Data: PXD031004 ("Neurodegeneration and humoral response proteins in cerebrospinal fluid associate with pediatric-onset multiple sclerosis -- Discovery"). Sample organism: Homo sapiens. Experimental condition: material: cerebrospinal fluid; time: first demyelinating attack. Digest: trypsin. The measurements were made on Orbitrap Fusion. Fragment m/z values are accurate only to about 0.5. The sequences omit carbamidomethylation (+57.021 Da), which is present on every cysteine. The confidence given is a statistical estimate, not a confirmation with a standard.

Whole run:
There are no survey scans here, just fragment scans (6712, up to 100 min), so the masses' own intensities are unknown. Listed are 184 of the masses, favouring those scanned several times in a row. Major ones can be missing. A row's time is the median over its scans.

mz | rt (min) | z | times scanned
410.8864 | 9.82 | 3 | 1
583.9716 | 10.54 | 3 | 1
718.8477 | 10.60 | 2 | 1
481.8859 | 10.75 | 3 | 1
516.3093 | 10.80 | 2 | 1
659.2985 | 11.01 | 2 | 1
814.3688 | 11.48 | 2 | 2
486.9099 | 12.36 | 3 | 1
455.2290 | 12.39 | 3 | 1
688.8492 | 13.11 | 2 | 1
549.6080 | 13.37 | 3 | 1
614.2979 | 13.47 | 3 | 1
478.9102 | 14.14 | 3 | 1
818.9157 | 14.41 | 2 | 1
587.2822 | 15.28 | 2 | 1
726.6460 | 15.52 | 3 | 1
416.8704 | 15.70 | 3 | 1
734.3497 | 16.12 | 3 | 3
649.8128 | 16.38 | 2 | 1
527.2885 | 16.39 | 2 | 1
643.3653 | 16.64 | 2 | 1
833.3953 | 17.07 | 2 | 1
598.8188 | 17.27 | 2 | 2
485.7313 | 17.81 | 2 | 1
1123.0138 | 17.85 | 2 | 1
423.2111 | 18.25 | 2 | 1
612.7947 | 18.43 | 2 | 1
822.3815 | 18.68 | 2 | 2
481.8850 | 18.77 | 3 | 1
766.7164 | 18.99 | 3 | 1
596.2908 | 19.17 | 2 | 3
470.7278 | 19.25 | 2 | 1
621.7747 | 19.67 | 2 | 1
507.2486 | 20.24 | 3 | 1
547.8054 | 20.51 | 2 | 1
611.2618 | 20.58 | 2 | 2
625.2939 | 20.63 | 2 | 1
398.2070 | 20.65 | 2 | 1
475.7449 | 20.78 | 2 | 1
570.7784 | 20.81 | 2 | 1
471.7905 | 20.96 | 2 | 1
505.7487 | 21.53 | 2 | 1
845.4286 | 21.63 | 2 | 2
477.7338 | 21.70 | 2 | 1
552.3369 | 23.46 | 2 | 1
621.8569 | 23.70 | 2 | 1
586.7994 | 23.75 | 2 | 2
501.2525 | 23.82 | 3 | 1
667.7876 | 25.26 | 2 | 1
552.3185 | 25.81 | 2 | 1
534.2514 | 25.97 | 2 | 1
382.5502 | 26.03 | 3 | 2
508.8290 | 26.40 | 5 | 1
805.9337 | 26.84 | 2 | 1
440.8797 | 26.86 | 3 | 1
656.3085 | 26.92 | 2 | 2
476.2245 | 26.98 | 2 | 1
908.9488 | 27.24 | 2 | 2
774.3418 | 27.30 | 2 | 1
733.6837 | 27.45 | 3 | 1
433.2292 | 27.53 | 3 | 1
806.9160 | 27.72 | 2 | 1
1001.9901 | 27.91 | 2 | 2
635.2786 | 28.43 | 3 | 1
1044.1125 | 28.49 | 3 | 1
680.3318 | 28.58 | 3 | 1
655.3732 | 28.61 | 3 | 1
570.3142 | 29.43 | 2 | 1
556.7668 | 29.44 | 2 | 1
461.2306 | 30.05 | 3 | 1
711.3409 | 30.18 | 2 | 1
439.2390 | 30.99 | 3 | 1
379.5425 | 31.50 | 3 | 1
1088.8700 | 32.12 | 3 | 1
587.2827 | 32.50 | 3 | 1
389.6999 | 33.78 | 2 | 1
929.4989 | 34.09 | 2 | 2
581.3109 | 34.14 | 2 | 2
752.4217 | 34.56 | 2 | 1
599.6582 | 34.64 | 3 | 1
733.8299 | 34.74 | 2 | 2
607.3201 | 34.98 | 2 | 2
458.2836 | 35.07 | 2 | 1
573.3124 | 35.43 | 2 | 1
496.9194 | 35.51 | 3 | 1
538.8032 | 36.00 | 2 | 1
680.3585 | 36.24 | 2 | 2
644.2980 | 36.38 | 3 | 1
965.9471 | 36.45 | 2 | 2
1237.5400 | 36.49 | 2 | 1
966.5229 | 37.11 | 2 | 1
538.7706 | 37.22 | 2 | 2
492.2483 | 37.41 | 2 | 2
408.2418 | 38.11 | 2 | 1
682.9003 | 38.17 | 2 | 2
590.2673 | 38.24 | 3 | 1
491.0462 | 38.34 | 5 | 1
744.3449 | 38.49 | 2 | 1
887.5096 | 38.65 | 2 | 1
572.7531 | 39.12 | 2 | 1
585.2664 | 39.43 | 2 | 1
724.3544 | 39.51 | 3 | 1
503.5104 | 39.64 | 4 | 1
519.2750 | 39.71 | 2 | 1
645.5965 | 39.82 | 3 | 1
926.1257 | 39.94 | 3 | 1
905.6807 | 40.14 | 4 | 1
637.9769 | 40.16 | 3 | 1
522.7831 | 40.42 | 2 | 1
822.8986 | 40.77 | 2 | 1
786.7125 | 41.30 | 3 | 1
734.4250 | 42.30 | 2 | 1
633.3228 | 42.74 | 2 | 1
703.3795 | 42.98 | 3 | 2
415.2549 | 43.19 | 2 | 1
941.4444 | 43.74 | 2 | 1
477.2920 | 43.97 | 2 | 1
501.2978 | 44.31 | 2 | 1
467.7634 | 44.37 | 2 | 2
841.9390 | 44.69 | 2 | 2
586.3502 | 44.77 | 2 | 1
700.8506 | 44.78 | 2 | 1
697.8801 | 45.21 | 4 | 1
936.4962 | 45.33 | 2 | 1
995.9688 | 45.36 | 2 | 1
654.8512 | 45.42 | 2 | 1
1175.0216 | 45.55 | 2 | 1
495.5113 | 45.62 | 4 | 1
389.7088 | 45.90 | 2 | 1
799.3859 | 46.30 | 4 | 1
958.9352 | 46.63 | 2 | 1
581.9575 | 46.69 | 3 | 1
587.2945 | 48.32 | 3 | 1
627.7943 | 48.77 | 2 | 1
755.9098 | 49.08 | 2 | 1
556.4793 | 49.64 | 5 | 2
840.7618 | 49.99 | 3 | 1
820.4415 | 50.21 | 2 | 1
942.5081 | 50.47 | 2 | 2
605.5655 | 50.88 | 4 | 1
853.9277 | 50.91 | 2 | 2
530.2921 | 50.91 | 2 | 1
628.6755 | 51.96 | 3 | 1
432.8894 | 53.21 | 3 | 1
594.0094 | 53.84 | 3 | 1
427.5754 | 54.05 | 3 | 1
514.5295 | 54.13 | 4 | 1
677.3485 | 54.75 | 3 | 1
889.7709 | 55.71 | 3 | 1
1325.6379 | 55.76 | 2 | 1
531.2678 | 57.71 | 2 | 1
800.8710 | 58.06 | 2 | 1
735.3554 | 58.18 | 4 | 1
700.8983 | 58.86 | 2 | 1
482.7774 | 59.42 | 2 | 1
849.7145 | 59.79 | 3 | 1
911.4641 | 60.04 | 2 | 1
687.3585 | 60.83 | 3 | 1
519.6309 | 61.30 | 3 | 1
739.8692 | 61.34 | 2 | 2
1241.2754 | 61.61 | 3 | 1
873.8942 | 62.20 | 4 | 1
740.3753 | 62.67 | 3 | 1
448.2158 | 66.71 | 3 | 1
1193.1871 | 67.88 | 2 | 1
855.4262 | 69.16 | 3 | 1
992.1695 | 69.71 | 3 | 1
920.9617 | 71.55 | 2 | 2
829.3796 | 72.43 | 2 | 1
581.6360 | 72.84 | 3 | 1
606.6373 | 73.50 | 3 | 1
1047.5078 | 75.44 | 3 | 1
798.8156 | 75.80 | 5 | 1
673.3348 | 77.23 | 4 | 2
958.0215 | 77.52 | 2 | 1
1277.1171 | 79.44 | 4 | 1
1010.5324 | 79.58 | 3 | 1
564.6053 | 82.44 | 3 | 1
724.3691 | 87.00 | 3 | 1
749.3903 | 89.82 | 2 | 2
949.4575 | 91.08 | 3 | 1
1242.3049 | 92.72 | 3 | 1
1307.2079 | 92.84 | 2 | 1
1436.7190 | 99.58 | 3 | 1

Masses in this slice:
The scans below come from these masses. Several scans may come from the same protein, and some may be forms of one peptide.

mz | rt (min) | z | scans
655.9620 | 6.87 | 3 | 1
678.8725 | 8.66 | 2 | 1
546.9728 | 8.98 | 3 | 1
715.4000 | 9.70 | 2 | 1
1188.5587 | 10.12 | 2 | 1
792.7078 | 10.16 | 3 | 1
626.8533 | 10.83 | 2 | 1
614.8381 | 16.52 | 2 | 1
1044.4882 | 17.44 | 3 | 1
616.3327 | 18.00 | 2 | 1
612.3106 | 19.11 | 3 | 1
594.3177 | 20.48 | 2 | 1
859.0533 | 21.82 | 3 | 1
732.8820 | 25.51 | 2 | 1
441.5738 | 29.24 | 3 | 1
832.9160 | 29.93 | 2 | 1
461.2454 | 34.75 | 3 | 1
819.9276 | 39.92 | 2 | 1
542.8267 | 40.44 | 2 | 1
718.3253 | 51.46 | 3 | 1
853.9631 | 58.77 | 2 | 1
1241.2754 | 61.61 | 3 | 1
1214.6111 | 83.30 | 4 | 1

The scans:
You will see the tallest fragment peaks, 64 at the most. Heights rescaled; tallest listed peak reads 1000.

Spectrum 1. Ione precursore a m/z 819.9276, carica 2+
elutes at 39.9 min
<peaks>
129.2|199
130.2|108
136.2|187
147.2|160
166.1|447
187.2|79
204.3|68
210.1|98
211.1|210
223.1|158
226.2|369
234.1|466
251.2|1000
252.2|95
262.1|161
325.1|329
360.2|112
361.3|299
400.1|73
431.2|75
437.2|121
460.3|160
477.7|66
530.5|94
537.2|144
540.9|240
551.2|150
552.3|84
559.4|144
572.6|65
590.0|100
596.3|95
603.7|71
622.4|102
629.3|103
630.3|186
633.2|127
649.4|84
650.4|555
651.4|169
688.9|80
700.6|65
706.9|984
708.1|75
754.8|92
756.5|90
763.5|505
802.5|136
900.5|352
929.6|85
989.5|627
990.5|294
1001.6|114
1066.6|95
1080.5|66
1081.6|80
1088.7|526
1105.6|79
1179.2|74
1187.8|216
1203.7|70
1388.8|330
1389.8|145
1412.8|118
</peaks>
Candidate: QLAM[Oxidation]VMRYGVNGVGK
Confidence: high
Also possible: none close
From: Glia-derived nexin (SERPINE2, P07093)
Peak labels:
* 147.2 = y1 +K
* 204.3 = y2 +G
* 360.2 = y4 +GV
* 630.3 = y7 +GVN
* 1080.5 = y10 +MRY
* 540.9 = y10²⁺
* 460.3 = b4
* 559.4 = b5 +V
* 1066.6 = b9
* 129.2 = y1-H2O
* 187.2 = y2-NH3
* 136.2 = immonium Y

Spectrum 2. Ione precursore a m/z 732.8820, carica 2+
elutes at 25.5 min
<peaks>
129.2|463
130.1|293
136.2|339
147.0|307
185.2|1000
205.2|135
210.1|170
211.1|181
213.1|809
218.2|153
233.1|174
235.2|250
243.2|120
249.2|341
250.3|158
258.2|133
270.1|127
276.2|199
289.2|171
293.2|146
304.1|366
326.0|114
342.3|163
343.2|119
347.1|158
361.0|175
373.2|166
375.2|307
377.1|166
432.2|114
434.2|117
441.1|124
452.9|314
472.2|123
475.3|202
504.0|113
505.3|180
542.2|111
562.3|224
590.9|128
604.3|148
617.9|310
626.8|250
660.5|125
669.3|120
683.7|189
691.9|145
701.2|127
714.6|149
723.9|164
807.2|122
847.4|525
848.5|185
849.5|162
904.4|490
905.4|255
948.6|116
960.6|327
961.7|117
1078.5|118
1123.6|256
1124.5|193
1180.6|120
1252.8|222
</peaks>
Candidate: LDIYGERRDATR
Confidence: low
Also possible: MTPMRKTNPLM[Oxidation]K as its M+1 isotope - very low
The evidence is split between these peptides.
From: Immunoglobulin-like and fibronectin type III domain-containing protein 1 (IGFN1, Q86VF2), if the peptide is right
Peak labels (best match):
* 276.2 = y2 +TR
* 960.6 = y8
* 1123.6 = y9 +Y
* 342.3 = b3 +LDI
* 505.3 = b4 +Y
* 562.3 = b5 +G
* 847.4 = b7 +ER
* 258.2 = y2-H2O
* 211.1 = b2-H2O
* 723.9 = prec-H2O²⁺
* 136.2 = immonium Y
* 848.5 = b7+i
* 961.7 = y8+i
* 1124.5 = y9+i

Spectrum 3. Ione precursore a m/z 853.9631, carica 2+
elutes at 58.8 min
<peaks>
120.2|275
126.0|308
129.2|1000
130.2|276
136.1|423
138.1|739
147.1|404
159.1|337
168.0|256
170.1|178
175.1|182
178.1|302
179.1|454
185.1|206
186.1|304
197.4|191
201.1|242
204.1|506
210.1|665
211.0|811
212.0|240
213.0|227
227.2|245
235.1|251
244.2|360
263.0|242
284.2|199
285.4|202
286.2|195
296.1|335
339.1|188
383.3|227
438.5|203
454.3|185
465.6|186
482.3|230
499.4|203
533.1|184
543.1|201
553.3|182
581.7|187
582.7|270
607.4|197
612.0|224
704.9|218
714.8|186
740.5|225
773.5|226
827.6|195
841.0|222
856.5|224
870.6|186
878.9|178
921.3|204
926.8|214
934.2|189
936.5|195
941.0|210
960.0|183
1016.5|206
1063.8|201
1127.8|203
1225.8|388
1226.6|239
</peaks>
Candidate: WPVVVAEGEGQGPLIR
Confidence: high
Also possible: none close
From: Transmembrane protein 132C (TMEM132C, Q8N3T6)
Peak labels:
* 175.1 = y1 +R
* 740.5 = y7
* 1225.8 = y12
* 284.2 = b2 +WP
* 482.3 = b4 +VV
* 454.3 = a4
* 553.3 = a5
* 383.3 = b3 or y3-H2O
* 1226.6 = y12+i

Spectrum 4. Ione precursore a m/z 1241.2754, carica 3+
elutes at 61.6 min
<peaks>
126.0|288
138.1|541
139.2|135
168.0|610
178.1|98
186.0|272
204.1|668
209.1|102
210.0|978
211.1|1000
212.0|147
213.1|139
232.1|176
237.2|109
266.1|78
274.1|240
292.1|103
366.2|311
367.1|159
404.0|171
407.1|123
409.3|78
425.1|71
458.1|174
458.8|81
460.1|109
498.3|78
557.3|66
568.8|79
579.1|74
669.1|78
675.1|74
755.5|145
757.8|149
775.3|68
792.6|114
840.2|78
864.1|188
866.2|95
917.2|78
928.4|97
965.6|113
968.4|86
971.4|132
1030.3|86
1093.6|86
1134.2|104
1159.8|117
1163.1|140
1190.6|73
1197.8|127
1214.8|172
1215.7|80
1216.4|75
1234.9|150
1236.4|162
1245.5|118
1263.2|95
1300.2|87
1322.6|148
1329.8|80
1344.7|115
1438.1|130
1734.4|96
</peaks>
Candidate: HVGDLGNVTADKDGVADVSIEDSVISLSGDHCIIGR as its M+1 isotope
Confidence: moderate
Also possible: none close
From: Superoxide dismutase [Cu-Zn] (SOD1, P00441), if the peptide is right
Peak labels:
* 232.1 = y2 +GR
* 458.1 = y4 +II
* 755.5 = y6 +HC
* 237.2 = b2 +HV
* 409.3 = b4 +GD
* 579.1 = b6 +LG
* 1322.6 = b13
* 1197.8 = b24²⁺
* 675.1 = b7-H2O
* 1190.6 = b12-NH3
* 917.2 = b19-H2O²⁺
* 209.1 = a2
* 266.1 = a3
* 1234.9 = prec-H2O³⁺

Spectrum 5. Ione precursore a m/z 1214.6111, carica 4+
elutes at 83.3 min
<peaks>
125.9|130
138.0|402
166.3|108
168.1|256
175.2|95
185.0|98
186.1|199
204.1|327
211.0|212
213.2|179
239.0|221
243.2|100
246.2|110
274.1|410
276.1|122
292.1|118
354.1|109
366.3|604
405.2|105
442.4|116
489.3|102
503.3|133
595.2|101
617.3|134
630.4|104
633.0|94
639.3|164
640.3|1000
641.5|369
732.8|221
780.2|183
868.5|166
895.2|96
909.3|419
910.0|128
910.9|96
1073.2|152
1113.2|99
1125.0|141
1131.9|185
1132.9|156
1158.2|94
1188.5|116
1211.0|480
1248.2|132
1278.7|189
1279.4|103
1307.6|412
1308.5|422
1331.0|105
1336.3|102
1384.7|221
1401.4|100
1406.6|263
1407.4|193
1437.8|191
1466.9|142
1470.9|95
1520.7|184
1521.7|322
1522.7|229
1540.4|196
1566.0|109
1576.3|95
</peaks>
Candidate: FGQEQCVQWLHLLSLSVVCCIFITQPLMVCLM[Oxidation]ALGFAWKR
Confidence: very low
Also possible: FGQEQCVQWLHLLSLSVVCCIFITQPLM[Oxidation]VCLMALGFAWKR - very low
These differ only in where the modification sits.
From: Polycystin-1-like protein 1 (PKD1L1, Q8TDX9), if the peptide is right
Peak labels (best match):
* 175.2 = y1 +R
* 489.3 = y3 +WK
* 354.1 = y5²⁺ +FA
* 1073.2 = y27³⁺

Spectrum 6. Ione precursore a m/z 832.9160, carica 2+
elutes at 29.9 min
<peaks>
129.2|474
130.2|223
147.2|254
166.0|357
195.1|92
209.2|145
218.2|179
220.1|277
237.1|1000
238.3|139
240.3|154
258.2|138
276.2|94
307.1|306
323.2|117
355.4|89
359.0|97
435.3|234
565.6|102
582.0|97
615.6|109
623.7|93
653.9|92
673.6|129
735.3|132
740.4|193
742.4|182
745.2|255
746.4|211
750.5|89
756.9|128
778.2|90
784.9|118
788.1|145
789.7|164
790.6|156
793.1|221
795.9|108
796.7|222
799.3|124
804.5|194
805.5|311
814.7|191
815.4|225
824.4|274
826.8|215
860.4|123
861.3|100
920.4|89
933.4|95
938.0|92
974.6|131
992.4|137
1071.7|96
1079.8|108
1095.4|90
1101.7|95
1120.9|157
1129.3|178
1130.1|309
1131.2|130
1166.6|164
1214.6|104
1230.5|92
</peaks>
Candidate: KGHQLQLDYFGACK
Confidence: very high
Also possible: none close
From: SPARC-like protein 1 (SPARCL1, Q14515)
Peak labels:
* 147.2 = y1 +K
* 307.1 = y2 +C
* 435.3 = y4 +GA
* 582.0 = y5 +F
* 745.2 = y6 +Y
* 860.4 = y7 +D
* 1101.7 = y9 +QL
* 1214.6 = y10 +L
* 740.4 = y12²⁺ +HQ
* 323.2 = b3 +KGH
* 805.5 = b7
* 920.4 = b8 +D
* 1230.5 = b10 +YF
* 129.2 = y1-H2O

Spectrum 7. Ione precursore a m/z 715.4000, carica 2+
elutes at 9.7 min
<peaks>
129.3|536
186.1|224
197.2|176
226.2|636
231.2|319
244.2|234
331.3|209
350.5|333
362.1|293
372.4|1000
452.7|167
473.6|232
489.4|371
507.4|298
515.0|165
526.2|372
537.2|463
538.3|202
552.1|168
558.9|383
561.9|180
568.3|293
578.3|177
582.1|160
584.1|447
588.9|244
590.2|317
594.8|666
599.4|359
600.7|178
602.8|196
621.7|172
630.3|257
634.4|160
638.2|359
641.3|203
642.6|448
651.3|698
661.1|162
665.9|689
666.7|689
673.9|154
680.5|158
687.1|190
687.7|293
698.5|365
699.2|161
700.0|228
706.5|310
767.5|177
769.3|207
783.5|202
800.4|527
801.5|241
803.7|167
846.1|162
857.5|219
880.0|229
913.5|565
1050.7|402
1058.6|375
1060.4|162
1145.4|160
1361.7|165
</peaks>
Candidate: GGKHHLGLEEPKK
Confidence: very high
Also possible: none close
From: Insulin-like growth factor-binding protein 2 (IGFBP2, P18065)
Peak labels:
* 800.4 = y7
* 913.5 = y8 +L
* 1050.7 = y9 +H
* 526.2 = y9²⁺
* 594.8 = y10²⁺ +H
* 687.1 = y12²⁺ +GK
* 1058.6 = b10
* 578.3 = b11²⁺ +P
* 642.6 = b12²⁺ +K
* 226.2 = b3-NH3
* 372.4 = y3 or y6²⁺
* 630.3 = y5 or b6
* 783.5 = b8-NH3 or y7-NH3
* 706.5 = prec-H2O²⁺
* 801.5 = y7+i

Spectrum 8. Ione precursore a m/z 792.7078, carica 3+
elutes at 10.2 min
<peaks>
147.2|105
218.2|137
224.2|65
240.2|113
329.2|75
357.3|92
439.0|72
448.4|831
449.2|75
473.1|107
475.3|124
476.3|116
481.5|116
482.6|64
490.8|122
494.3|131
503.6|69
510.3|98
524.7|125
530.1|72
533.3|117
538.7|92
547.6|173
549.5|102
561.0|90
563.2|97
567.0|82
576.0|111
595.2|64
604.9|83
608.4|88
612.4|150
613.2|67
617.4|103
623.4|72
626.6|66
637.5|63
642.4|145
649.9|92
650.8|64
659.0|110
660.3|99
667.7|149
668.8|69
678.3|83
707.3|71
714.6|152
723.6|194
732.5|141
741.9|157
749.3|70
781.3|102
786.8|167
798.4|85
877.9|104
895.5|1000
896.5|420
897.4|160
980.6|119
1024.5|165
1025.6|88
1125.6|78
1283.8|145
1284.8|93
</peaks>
Candidate: EKVHENENIGTTEPGEHQEAK
Confidence: very high
Also possible: none close
From: SPARC-like protein 1 (SPARCL1, Q14515)
Peak labels:
* 147.2 = y1 +K
* 218.2 = y2 +A
* 475.3 = y4 +QE
* 612.4 = y5 +H
* 798.4 = y7 +GE
* 895.5 = y8 +P
* 448.4 = y8²⁺
* 1024.5 = y9 +E
* 1125.6 = y10 +T
* 563.2 = y10²⁺
* 642.4 = y12²⁺ +GT
* 707.3 = y19³⁺
* 357.3 = b3 +EKV
* 494.3 = b4 +H
* 623.4 = b5 +E
* 980.6 = b8 +NEN
* 490.8 = b8²⁺
* 576.0 = b10²⁺ +IG
* 626.6 = b11²⁺ +T
* 604.9 = y11-H2O²⁺
* 240.2 = b2-H2O
* 567.0 = b10-H2O²⁺
* 617.4 = b11-H2O²⁺
* 732.5 = b13-H2O²⁺
* 547.6 = b9²⁺ or y15³⁺
* 786.8 = prec-H2O³⁺
* 896.5 = y8+i
* 1025.6 = y9+i

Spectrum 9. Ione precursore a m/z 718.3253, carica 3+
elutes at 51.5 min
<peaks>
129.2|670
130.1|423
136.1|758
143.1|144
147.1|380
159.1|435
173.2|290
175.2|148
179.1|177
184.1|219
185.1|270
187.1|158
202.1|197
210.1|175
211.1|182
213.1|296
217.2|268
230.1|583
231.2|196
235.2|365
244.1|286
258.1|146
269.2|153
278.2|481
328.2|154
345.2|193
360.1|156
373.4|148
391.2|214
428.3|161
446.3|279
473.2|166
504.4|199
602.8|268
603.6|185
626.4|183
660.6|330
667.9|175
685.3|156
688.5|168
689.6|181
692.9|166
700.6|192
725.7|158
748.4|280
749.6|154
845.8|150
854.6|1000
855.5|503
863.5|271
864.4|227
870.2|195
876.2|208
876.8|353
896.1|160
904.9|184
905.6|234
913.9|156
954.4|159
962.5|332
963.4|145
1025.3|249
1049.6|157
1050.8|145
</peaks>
Candidate: NDDTPNRQYWDEDLLMK
Confidence: very high
Also possible: none close
From: Secretogranin-2 (SCG2, P13521)
Peak labels:
* 147.1 = y1 +K
* 278.2 = y2 +M
* 391.2 = y3 +L
* 504.4 = y4 +L
* 748.4 = y6 +ED
* 863.5 = y7 +D
* 1049.6 = y8 +W
* 854.6 = y13²⁺
* 962.5 = y15²⁺ +DT
* 230.1 = b2 +ND
* 345.2 = b3 +D
* 446.3 = b4 +T
* 129.2 = y1-H2O
* 213.1 = b2-NH3
* 202.1 = a2
* 136.1 = immonium Y
* 159.1 = immonium W

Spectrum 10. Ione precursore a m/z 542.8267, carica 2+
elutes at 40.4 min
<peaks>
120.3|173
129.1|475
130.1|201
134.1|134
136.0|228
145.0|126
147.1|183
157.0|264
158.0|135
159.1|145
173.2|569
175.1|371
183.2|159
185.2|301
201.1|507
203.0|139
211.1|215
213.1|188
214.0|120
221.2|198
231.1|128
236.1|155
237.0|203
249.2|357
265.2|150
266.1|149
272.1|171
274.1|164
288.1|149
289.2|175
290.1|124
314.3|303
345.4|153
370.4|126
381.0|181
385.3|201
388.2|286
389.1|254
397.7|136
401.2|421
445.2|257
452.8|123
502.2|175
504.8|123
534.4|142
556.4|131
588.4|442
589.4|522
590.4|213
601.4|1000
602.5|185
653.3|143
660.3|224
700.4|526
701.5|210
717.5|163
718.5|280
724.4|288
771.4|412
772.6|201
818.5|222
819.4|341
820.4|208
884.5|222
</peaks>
Candidate: SILAVGVGNVR
Confidence: very high
Also possible: none close
From: Transmembrane protein 132C (TMEM132C, Q8N3T6)
Peak labels:
* 175.1 = y1 +R
* 274.1 = y2 +V
* 388.2 = y3 +N
* 445.2 = y4 +G
* 601.4 = y6 +GV
* 700.4 = y7 +V
* 771.4 = y8 +A
* 884.5 = y9 +L
* 201.1 = b2 +SI
* 314.3 = b3 +L
* 385.3 = b4 +A
* 173.2 = a2
* 602.5 = y6+i
* 701.5 = y7+i

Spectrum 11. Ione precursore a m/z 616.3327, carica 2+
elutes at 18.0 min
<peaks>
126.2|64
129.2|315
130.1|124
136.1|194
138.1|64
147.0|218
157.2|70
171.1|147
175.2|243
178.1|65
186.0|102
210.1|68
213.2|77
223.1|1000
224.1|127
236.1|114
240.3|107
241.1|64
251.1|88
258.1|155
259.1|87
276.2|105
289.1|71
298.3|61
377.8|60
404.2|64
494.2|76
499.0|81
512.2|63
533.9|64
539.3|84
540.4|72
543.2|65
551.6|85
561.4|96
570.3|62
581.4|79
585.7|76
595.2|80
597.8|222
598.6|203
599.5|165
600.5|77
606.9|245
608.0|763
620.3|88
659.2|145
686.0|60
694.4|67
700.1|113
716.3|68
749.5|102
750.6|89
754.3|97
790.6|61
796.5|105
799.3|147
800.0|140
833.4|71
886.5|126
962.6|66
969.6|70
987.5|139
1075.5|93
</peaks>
Candidate: RLEAQVGMATR
Confidence: very high
Also possible: none close
From: Tumor necrosis factor receptor superfamily member 19L (RELT, Q969Z4)
Peak labels:
* 175.2 = y1 +R
* 276.2 = y2 +T
* 833.4 = y8
* 962.6 = y9 +E
* 1075.5 = y10 +L
* 754.3 = b7
* 157.2 = y1-H2O
* 258.1 = y2-H2O
* 581.4 = b5-NH3
* 129.2 = a1
* 570.3 = a5

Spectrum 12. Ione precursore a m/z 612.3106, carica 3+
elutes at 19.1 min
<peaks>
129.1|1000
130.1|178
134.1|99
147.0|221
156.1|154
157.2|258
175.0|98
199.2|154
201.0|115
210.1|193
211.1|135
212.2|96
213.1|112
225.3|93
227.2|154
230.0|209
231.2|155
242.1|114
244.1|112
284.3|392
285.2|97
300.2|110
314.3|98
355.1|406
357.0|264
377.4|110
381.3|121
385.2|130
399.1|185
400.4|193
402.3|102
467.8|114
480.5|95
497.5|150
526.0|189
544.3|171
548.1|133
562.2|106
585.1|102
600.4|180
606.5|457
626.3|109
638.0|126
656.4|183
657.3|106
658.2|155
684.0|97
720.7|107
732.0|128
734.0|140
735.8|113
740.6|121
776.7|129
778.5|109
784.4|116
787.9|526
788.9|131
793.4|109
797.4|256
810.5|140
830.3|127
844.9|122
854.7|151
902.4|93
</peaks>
Candidate: KLIDDYDSTKSGLDHK
Confidence: very high
Also possible: none close
From: Secretogranin-3 (SCG3, Q8WXD2)
Peak labels:
* 147.0 = y1 +K
* 284.3 = y2 +H
* 399.1 = y3 +D
* 656.4 = y6 +SGL
* 784.4 = y7 +K
* 544.3 = y10²⁺ +DST
* 797.4 = y14²⁺
* 242.1 = b2 +KL
* 355.1 = b3 +I
* 129.1 = y1-H2O
* 844.9 = b15²⁺ or y15-H2O²⁺
* 606.5 = prec-H2O³⁺

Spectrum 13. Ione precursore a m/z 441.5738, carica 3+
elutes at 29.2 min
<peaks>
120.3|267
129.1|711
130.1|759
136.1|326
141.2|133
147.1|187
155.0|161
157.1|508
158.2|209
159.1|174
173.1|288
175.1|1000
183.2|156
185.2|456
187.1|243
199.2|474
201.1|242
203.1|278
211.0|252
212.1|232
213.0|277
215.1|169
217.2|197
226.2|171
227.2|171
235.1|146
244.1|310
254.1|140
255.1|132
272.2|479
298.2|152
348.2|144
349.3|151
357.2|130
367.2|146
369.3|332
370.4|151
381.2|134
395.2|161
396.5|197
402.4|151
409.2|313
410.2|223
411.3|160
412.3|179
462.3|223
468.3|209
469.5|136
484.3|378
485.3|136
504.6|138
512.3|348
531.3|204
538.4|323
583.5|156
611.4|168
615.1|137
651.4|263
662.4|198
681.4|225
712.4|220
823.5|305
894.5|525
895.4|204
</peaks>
Candidate: RVLDVEVYSSR
Confidence: high
Also possible: none close
From: Protein O-linked-mannose beta-1,2-N-acetylglucosaminyltransferase 1 (POMGNT1, Q8WZA1)
Peak labels:
* 175.1 = y1 +R
* 349.3 = y3 +SS
* 512.3 = y4 +Y
* 611.4 = y5 +V
* 369.3 = b3 +RVL
* 185.2 = b3²⁺
* 484.3 = b4 +D
* 583.5 = b5 +V
* 712.4 = b6 +E
* 531.3 = b9²⁺ +VYS
* 157.1 = y1-H2O
* 129.1 = a1
* 136.1 = immonium Y
* 485.3 = b4+i

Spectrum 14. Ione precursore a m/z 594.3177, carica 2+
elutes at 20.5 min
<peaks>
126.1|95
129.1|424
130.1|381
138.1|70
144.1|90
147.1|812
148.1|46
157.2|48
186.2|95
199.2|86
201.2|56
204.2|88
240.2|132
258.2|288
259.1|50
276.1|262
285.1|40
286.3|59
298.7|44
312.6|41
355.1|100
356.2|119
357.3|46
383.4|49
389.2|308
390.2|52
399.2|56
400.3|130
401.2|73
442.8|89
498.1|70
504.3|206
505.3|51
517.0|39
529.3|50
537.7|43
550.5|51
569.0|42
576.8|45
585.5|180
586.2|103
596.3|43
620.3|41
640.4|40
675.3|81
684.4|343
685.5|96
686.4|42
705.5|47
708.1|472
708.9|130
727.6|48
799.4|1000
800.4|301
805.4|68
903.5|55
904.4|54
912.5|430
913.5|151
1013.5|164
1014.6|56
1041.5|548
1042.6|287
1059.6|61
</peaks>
Candidate: LLRDADDLQ[Deamidated]K
Confidence: very high
Also possible: none close
From: Apolipoprotein E (APOE, P02649)
Peak labels:
* 147.1 = y1 +K
* 276.1 = y2 +Q[Deamidated]
* 389.2 = y3 +L
* 504.3 = y4 +D
* 805.4 = y7 +DAD
* 537.7 = y9²⁺ +LR
* 383.4 = b3 +LLR
* 684.4 = b6 +DAD
* 799.4 = b7 +D
* 400.3 = b7²⁺
* 912.5 = b8 +L
* 1041.5 = b9 +Q[Deamidated]
* 129.1 = y1-H2O
* 258.2 = y2-H2O
* 199.2 = a2
* 1013.5 = a9
* 585.5 = prec-H2O²⁺
* 390.2 = y3+i
* 505.3 = y4+i
* 685.5 = b6+i
* 800.4 = b7+i
* 913.5 = b8+i
* 1042.6 = b9+i

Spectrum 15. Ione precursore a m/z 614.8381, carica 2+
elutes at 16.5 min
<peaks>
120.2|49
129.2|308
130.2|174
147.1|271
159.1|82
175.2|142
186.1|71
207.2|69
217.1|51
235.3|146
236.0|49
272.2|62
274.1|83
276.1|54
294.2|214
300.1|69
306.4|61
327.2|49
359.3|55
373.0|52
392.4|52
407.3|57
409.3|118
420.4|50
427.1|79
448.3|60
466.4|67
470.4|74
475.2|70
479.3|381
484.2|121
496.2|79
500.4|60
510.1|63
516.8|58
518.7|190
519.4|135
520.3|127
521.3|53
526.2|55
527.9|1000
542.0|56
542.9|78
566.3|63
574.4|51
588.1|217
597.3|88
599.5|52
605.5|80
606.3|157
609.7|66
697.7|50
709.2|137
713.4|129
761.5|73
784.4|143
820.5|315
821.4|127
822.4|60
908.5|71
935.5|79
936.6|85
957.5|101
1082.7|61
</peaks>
Candidate: SSPHGKDLLFK
Confidence: very high
Also possible: none close
From: Serotransferrin (TF, P02787)
Peak labels:
* 294.2 = y2 +FK
* 407.3 = y3 +L
* 820.5 = y7
* 957.5 = y8 +H
* 479.3 = y8²⁺
* 527.9 = y9²⁺ +P
* 175.2 = b2 +SS
* 272.2 = b3 +P
* 409.3 = b4 +H
* 466.4 = b5 +G
* 709.2 = b7 +KD
* 935.5 = b9 +LL
* 1082.7 = b10 +F
* 129.2 = y1-H2O
* 276.1 = y2-H2O
* 448.3 = b5-H2O
* 566.3 = a6
* 147.1 = y1 or a2
* 120.2 = immonium F
* 821.4 = y7+i

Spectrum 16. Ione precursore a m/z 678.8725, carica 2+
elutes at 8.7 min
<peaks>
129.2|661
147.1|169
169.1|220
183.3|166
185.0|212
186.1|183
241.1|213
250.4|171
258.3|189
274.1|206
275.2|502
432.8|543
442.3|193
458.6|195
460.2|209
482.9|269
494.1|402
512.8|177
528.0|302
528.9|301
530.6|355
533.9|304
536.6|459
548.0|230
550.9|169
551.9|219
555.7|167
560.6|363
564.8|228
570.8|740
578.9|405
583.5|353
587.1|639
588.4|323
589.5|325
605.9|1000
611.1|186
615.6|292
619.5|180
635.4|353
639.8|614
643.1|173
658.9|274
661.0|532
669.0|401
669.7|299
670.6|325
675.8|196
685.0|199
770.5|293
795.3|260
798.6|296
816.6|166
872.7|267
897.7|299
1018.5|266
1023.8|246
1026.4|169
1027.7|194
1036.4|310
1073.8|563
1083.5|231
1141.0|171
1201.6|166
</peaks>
Candidate: SPVKEEVKSPEK
Confidence: very high
Also possible: none close
From: Neurofilament heavy polypeptide (NEFH, P12036)
Peak labels:
* 147.1 = y1 +K
* 460.2 = y4 +SPE
* 588.4 = y5 +K
* 816.6 = y7 +EV
* 1073.8 = y9 +KE
* 587.1 = y10²⁺ +V
* 635.4 = y11²⁺ +P
* 897.7 = b8
* 129.2 = y1-H2O
* 258.3 = y2-H2O
* 442.3 = y4-H2O
* 798.6 = y7-H2O

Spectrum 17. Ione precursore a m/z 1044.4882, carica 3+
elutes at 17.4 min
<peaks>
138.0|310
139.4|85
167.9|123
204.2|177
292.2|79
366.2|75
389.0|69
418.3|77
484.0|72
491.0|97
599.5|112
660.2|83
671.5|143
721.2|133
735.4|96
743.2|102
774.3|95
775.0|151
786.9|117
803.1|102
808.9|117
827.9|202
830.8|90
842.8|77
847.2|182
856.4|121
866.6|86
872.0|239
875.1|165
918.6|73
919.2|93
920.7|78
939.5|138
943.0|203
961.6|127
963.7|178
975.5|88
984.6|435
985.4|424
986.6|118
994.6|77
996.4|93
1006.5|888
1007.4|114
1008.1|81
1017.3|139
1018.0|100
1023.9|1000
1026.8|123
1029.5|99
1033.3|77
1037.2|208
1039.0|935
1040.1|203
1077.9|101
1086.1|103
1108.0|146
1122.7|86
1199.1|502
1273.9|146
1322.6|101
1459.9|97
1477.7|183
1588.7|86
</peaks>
Candidate: EDSKEAEKSGEATDGARPQALPEPM[Oxidation]QESK
Confidence: high
Also possible: none close
From: Chromogranin-A (CHGA, P10645)
Peak labels:
* 735.4 = y6
* 961.6 = y8 +PE
* 1273.9 = y11 +QAL
* 827.9 = y15²⁺
* 1108.0 = y21²⁺
* 660.2 = b6
* 1477.7 = b14
* 1029.5 = b20²⁺
* 1086.1 = b21²⁺ +L
* 1199.1 = b23²⁺ +PE

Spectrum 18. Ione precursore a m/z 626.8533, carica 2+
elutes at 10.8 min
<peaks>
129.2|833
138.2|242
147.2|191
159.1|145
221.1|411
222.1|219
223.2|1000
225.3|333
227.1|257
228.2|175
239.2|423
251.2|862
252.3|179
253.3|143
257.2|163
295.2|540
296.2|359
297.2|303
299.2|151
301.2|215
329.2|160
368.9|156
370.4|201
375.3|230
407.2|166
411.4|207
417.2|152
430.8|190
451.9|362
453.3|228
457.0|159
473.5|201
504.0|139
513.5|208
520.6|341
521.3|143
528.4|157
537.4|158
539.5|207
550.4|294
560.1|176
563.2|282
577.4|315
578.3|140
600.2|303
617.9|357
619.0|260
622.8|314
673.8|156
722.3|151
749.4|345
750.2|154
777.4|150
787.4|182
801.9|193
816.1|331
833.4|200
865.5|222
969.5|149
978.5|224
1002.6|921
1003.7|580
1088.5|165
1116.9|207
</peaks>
Candidate: HLSAGDVAVQKK
Confidence: high
Also possible: none close
From: Polypeptide N-acetylgalactosaminyltransferase 10 (GALNT10, Q86SR1)
Peak labels:
* 147.2 = y1 +K
* 787.4 = y7
* 1002.6 = y10 +SAG
* 251.2 = b2 +HL
* 978.5 = b10
* 257.2 = y2-H2O
* 563.2 = b6-H2O
* 1088.5 = b11-H2O
* 223.2 = a2
* 617.9 = prec-H2O²⁺
* 1003.7 = y10+i

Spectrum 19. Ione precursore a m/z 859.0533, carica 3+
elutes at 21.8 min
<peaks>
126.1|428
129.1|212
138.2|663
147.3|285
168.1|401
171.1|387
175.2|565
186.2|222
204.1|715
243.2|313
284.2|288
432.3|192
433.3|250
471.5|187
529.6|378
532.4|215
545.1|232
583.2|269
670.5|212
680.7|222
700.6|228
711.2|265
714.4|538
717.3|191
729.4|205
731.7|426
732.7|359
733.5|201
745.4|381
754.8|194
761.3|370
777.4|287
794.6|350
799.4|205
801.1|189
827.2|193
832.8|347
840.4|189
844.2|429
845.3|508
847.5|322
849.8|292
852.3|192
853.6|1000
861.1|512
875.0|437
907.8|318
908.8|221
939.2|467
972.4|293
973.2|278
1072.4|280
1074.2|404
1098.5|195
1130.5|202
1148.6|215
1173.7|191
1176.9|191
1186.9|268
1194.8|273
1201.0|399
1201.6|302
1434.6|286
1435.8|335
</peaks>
Candidate: GLQEAAEERESAREEEEAEQER
Confidence: high
Also possible: none close
From: Neurosecretory protein VGF (VGF, O15240)
Peak labels:
* 175.2 = y1 +R
* 432.3 = y3 +QE
* 761.3 = y6 +EAE
* 1148.6 = y9 +EEE
* 731.7 = y12²⁺ +SAR
* 939.2 = y15²⁺ +ERE
* 1074.2 = y18²⁺ +AAE
* 840.4 = y21³⁺ +LQE
* 171.1 = b2 +GL
* 714.4 = b13²⁺
* 907.8 = b16²⁺ +EEE
* 972.4 = b17²⁺ +E
* 1072.4 = b19²⁺ +AE
* 1201.0 = b21²⁺ +QE
* 801.1 = b21³⁺

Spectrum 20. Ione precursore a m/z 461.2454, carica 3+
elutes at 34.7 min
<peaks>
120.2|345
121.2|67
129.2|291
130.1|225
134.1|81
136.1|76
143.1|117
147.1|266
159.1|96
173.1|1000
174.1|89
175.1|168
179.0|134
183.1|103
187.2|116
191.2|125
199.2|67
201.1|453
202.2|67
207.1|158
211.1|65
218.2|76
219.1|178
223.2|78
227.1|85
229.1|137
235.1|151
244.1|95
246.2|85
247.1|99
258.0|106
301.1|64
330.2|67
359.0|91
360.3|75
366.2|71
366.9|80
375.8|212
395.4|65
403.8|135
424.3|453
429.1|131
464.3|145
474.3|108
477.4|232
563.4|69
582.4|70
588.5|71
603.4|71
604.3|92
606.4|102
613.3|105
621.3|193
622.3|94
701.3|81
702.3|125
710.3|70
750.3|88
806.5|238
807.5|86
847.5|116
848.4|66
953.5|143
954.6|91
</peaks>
Candidate: GEAGLPGAPGFPGVR
Confidence: moderate
Also possible: none close
From: Collagen alpha-1(XXII) chain (COL22A1, Q8NFW1), if the peptide is right
Peak labels:
* 175.1 = y1 +R
* 429.1 = y9²⁺
* 187.2 = b2 +GE
* 258.0 = b3 +A
* 582.4 = b7
* 750.3 = b9 +AP
* 375.8 = b9²⁺
* 604.3 = b14²⁺
* 395.4 = b10-H2O²⁺
* 159.1 = a2
* 120.2 = immonium F

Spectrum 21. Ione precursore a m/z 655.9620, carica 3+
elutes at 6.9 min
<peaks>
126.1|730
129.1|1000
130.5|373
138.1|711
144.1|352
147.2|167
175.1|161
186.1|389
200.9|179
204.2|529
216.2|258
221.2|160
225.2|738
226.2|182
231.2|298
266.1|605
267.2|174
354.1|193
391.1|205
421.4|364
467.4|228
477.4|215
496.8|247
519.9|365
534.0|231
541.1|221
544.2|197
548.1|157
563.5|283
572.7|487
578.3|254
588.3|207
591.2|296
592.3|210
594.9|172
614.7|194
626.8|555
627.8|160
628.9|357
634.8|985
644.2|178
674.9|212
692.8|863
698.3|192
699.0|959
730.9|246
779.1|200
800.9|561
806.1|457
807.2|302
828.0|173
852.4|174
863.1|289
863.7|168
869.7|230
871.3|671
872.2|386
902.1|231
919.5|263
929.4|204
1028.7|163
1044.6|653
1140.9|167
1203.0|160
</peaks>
Candidate: SHEETDSTKEEAAKM[Oxidation]EK
Confidence: high
Also possible: none close
From: Secretogranin-3 (SCG3, Q8WXD2)
Peak labels:
* 147.2 = y1 +K
* 591.2 = y10²⁺
* 871.3 = y15²⁺
* 225.2 = b2 +SH
* 354.1 = b3 +E
* 572.7 = b10²⁺
* 129.1 = y1-H2O
* 467.4 = y8-H2O²⁺

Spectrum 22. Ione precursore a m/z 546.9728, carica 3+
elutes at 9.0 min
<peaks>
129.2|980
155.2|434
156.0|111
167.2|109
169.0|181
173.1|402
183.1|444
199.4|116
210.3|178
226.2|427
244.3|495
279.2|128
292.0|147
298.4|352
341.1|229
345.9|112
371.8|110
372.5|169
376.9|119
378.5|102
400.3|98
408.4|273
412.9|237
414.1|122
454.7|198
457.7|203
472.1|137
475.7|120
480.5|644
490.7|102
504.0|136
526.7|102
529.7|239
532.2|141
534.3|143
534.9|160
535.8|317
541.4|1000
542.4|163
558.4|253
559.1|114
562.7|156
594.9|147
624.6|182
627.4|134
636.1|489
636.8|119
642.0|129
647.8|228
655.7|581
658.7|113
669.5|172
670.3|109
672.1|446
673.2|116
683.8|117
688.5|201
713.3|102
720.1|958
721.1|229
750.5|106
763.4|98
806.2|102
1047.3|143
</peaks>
Candidate: EAPAKVEVKEDAKPK
Confidence: very high
Also possible: none close
From: Neurofilament heavy polypeptide (NEFH, P12036)
Peak labels:
* 244.3 = y2 +PK
* 372.5 = y3 +K
* 558.4 = y5 +DA
* 408.4 = y7²⁺ +KE
* 636.1 = y11²⁺
* 720.1 = y13²⁺ +PA
* 480.5 = y13³⁺
* 298.4 = b3 +EAP
* 412.9 = b8²⁺
* 129.2 = y1-H2O
* 226.2 = y2-H2O
* 669.5 = y6-H2O
* 183.1 = b2-H2O
* 173.1 = a2

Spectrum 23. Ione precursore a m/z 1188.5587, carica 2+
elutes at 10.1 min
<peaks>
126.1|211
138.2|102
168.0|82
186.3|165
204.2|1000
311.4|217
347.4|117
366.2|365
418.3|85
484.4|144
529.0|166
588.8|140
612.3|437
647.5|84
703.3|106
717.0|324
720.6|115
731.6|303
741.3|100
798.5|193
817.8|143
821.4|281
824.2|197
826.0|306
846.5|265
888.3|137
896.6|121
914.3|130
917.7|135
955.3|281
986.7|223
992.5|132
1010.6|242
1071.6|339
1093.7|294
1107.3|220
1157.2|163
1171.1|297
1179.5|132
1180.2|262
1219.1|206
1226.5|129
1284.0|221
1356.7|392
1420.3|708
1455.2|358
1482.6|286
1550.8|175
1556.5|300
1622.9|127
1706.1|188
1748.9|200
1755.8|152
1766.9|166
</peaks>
Candidate: EKVHENENIGTTEPGEHQEAK
Confidence: high
Also possible: none close
From: SPARC-like protein 1 (SPARCL1, Q14515)
Peak labels:
* 347.4 = y3 +EAK
* 612.3 = y5 +HQ
* 741.3 = y6 +E
* 798.5 = y7 +G
* 1226.5 = y11
* 1010.6 = y18²⁺
* 1093.7 = b9
* 1622.9 = y15-NH3
* 720.6 = b6-NH3
* 1179.5 = prec-H2O²⁺

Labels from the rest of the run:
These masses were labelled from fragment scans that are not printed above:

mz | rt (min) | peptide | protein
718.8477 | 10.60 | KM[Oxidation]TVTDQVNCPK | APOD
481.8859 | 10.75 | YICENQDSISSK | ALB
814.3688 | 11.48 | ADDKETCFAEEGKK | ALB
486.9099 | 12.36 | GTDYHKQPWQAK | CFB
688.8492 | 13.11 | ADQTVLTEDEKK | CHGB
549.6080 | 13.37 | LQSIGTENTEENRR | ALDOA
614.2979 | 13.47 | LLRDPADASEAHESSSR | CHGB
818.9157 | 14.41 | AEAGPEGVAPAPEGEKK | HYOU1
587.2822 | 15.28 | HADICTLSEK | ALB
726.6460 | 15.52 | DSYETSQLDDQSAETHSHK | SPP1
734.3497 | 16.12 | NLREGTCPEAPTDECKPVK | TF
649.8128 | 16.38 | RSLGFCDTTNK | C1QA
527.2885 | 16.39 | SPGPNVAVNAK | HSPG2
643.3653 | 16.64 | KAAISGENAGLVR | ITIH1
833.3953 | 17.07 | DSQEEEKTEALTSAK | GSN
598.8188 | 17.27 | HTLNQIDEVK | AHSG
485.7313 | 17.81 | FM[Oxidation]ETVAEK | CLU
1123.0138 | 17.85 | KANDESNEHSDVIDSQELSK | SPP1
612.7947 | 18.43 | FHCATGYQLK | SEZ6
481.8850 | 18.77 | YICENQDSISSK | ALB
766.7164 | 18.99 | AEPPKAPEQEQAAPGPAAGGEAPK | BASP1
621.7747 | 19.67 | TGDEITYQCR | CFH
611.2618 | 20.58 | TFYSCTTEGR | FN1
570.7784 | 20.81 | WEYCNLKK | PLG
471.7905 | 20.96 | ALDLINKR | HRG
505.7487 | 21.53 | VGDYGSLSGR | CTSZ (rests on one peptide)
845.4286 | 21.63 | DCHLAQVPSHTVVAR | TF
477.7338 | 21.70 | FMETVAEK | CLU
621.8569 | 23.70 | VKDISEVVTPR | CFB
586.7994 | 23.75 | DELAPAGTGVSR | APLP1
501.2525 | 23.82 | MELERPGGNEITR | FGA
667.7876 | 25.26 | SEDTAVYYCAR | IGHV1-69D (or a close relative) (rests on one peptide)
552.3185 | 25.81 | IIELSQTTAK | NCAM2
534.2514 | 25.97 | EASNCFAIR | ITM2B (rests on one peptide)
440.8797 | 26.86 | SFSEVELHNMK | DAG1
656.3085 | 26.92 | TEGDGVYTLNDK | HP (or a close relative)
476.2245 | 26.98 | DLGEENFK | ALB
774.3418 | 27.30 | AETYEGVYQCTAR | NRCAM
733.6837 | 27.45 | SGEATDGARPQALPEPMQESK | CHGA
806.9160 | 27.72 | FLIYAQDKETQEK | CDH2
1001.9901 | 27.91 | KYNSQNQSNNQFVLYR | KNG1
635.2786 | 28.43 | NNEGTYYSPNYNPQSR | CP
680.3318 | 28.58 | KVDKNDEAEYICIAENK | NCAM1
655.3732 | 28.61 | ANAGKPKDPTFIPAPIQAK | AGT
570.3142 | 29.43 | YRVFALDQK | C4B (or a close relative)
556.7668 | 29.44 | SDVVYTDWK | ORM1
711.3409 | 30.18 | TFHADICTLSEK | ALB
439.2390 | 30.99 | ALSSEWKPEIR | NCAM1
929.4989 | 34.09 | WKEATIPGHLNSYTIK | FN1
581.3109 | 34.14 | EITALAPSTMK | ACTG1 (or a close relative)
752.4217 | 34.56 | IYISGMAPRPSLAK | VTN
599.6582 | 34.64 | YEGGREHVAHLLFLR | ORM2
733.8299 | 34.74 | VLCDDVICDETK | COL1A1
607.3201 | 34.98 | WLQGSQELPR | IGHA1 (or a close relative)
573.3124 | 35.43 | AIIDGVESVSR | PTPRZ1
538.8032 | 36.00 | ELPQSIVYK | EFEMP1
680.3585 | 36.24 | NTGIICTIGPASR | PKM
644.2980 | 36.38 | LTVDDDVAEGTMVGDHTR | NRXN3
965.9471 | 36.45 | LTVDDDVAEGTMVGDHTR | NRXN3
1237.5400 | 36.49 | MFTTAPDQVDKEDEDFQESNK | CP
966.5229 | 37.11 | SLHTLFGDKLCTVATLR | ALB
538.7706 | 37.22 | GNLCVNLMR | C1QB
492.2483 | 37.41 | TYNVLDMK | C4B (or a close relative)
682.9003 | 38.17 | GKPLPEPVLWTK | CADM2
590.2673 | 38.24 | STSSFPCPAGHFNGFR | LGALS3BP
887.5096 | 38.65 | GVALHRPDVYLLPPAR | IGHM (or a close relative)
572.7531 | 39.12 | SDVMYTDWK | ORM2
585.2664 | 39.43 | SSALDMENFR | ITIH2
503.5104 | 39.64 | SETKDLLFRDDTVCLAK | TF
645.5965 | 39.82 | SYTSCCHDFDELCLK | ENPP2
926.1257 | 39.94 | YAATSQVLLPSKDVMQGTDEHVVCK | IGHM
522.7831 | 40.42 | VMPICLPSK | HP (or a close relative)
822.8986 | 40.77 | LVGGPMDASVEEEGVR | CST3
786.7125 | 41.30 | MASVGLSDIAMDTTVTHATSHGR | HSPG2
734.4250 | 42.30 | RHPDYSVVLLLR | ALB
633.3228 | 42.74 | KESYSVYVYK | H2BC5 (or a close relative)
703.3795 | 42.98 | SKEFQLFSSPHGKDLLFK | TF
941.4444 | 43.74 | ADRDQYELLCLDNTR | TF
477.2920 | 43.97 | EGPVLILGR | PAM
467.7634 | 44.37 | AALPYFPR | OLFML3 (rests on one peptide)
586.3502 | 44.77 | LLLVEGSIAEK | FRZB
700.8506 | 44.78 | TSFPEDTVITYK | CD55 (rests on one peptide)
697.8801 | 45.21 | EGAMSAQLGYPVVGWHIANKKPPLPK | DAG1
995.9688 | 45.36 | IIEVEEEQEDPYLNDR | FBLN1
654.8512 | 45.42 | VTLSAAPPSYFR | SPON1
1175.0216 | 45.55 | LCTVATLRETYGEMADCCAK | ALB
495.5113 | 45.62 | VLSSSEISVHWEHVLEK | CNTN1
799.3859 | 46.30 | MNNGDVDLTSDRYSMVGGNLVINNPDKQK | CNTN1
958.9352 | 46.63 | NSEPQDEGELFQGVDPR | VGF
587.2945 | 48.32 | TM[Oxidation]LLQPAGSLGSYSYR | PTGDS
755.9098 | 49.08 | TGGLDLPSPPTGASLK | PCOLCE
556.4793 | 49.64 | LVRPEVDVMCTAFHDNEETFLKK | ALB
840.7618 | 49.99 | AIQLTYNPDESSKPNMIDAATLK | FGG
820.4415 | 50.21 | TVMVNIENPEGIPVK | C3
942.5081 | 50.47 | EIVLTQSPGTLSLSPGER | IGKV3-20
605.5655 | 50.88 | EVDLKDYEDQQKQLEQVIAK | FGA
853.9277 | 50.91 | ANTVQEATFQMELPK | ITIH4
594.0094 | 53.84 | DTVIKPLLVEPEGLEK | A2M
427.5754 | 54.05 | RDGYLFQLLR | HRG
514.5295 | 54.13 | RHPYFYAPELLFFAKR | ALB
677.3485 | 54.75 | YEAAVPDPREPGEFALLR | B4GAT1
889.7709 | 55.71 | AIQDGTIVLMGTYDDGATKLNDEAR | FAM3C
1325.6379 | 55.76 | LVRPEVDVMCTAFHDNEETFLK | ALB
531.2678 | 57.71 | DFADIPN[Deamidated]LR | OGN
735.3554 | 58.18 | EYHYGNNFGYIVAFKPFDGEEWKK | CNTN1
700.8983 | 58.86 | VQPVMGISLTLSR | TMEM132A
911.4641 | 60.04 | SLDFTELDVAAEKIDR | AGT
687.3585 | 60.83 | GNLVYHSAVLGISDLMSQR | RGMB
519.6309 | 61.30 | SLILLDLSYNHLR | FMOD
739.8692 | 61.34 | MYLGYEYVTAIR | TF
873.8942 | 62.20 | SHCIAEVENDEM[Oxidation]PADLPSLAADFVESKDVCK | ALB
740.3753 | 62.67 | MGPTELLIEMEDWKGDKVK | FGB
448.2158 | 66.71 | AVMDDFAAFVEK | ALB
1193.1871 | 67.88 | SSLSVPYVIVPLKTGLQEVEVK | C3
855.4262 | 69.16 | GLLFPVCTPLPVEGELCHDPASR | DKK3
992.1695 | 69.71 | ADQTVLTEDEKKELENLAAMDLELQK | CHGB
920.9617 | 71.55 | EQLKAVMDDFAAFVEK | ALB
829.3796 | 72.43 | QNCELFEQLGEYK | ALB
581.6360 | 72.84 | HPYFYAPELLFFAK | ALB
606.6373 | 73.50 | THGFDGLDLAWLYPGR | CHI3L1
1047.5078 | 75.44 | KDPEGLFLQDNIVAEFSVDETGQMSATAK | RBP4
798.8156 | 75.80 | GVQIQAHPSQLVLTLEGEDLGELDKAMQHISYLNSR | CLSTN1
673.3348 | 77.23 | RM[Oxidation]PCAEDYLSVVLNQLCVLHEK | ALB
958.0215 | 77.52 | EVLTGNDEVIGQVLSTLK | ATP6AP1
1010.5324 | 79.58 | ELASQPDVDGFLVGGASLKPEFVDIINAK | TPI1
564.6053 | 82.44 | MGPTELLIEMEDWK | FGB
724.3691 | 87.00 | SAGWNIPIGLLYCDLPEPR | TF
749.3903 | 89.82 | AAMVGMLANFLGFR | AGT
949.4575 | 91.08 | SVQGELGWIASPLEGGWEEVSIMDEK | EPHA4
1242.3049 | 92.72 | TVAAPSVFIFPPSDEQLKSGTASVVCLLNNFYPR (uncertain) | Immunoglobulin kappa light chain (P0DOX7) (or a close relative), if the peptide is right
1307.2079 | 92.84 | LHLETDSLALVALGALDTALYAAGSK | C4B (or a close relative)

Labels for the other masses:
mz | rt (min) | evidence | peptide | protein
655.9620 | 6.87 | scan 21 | SHEETDSTKEEAAKM[Oxidation]EK | SCG3
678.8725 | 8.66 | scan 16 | SPVKEEVKSPEK | NEFH
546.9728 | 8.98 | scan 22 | EAPAKVEVKEDAKPK | NEFH
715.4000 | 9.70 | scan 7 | GGKHHLGLEEPKK | IGFBP2
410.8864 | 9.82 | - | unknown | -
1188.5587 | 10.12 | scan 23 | EKVHENENIGTTEPGEHQEAK | SPARCL1
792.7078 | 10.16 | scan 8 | EKVHENENIGTTEPGEHQEAK | SPARCL1
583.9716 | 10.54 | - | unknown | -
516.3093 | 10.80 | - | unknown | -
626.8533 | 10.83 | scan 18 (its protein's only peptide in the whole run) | HLSAGDVAVQKK | GALNT10 (rests on one peptide)
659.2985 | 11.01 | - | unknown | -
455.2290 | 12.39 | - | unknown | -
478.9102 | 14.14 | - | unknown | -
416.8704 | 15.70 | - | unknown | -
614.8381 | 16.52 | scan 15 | SSPHGKDLLFK | TF
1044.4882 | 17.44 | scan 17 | EDSKEAEKSGEATDGARPQALPEPM[Oxidation]QESK | CHGA
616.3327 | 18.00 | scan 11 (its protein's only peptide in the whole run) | RLEAQVGMATR | RELT (rests on one peptide)
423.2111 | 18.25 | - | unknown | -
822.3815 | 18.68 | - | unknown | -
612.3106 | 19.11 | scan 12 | KLIDDYDSTKSGLDHK | SCG3
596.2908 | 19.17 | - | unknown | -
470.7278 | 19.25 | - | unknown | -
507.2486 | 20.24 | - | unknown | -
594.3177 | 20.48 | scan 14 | LLRDADDLQ[Deamidated]K | APOE
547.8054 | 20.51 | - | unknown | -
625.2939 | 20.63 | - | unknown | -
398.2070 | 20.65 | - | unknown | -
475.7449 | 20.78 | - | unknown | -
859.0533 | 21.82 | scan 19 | GLQEAAEERESAREEEEAEQER | VGF
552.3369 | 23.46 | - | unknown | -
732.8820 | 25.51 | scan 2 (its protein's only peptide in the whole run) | LDIYGERRDATR (uncertain) | IGFN1, if the peptide is right (rests on one peptide)
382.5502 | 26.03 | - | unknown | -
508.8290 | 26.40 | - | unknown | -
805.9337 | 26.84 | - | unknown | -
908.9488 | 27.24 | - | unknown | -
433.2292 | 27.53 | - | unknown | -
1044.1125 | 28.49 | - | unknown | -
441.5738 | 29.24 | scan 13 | RVLDVEVYSSR | POMGNT1
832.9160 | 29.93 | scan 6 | KGHQLQLDYFGACK | SPARCL1
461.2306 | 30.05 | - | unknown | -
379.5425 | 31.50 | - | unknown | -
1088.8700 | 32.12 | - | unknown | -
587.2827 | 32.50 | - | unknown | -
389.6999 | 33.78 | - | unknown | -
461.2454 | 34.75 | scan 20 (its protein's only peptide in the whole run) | GEAGLPGAPGFPGVR (uncertain) | COL22A1, if the peptide is right (rests on one peptide)
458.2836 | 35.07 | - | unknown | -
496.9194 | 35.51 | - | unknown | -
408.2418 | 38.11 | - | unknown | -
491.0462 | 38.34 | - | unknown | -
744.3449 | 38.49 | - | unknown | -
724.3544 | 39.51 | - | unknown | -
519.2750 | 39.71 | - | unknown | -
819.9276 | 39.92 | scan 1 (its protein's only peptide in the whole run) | QLAM[Oxidation]VMRYGVNGVGK | SERPINE2 (rests on one peptide)
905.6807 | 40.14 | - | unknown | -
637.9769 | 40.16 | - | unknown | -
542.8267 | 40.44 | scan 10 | SILAVGVGNVR | TMEM132C
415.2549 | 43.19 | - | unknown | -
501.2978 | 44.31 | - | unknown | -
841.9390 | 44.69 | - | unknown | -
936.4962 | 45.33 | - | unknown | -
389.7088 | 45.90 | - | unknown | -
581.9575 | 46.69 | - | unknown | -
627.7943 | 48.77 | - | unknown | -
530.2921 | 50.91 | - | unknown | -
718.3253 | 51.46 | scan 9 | NDDTPNRQYWDEDLLMK | SCG2
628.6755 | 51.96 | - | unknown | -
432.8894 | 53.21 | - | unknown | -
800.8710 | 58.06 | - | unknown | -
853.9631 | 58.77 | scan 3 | WPVVVAEGEGQGPLIR | TMEM132C
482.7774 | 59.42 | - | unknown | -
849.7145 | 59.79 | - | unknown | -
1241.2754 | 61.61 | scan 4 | HVGDLGNVTADKDGVADVSIEDSVISLSGDHCIIGR as its M+1 isotope (uncertain) | SOD1, if the peptide is right
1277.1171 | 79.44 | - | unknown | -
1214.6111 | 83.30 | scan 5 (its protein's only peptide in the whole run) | FGQEQCVQWLHLLSLSVVCCIFITQPLMVCLM[Oxidation]ALGFAWKR (only a guess) | PKD1L1, if the peptide is right (rests on one peptide)
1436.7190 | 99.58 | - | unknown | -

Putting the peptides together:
- Scans 3 and 10: 2 peptides of Transmembrane protein 132C (TMEM132C, Q8N3T6). These scans cover residues 755-770 and 786-796 of its 1108 residues.
- Scans 6, 8 and 23: 2 peptides of SPARC-like protein 1 (SPARCL1, Q14515). These scans cover residues 388-408 and 497-510 of its 664 residues.
- Scans 12 and 21: 2 peptides of Secretogranin-3 (SCG3, Q8WXD2). These scans cover residues 115-130 and 362-378 of its 468 residues.
- Scans 16 and 22: 2 peptides of Neurofilament heavy polypeptide (NEFH, P12036). These scans cover residues 787-798 and 909-923 of its 1020 residues.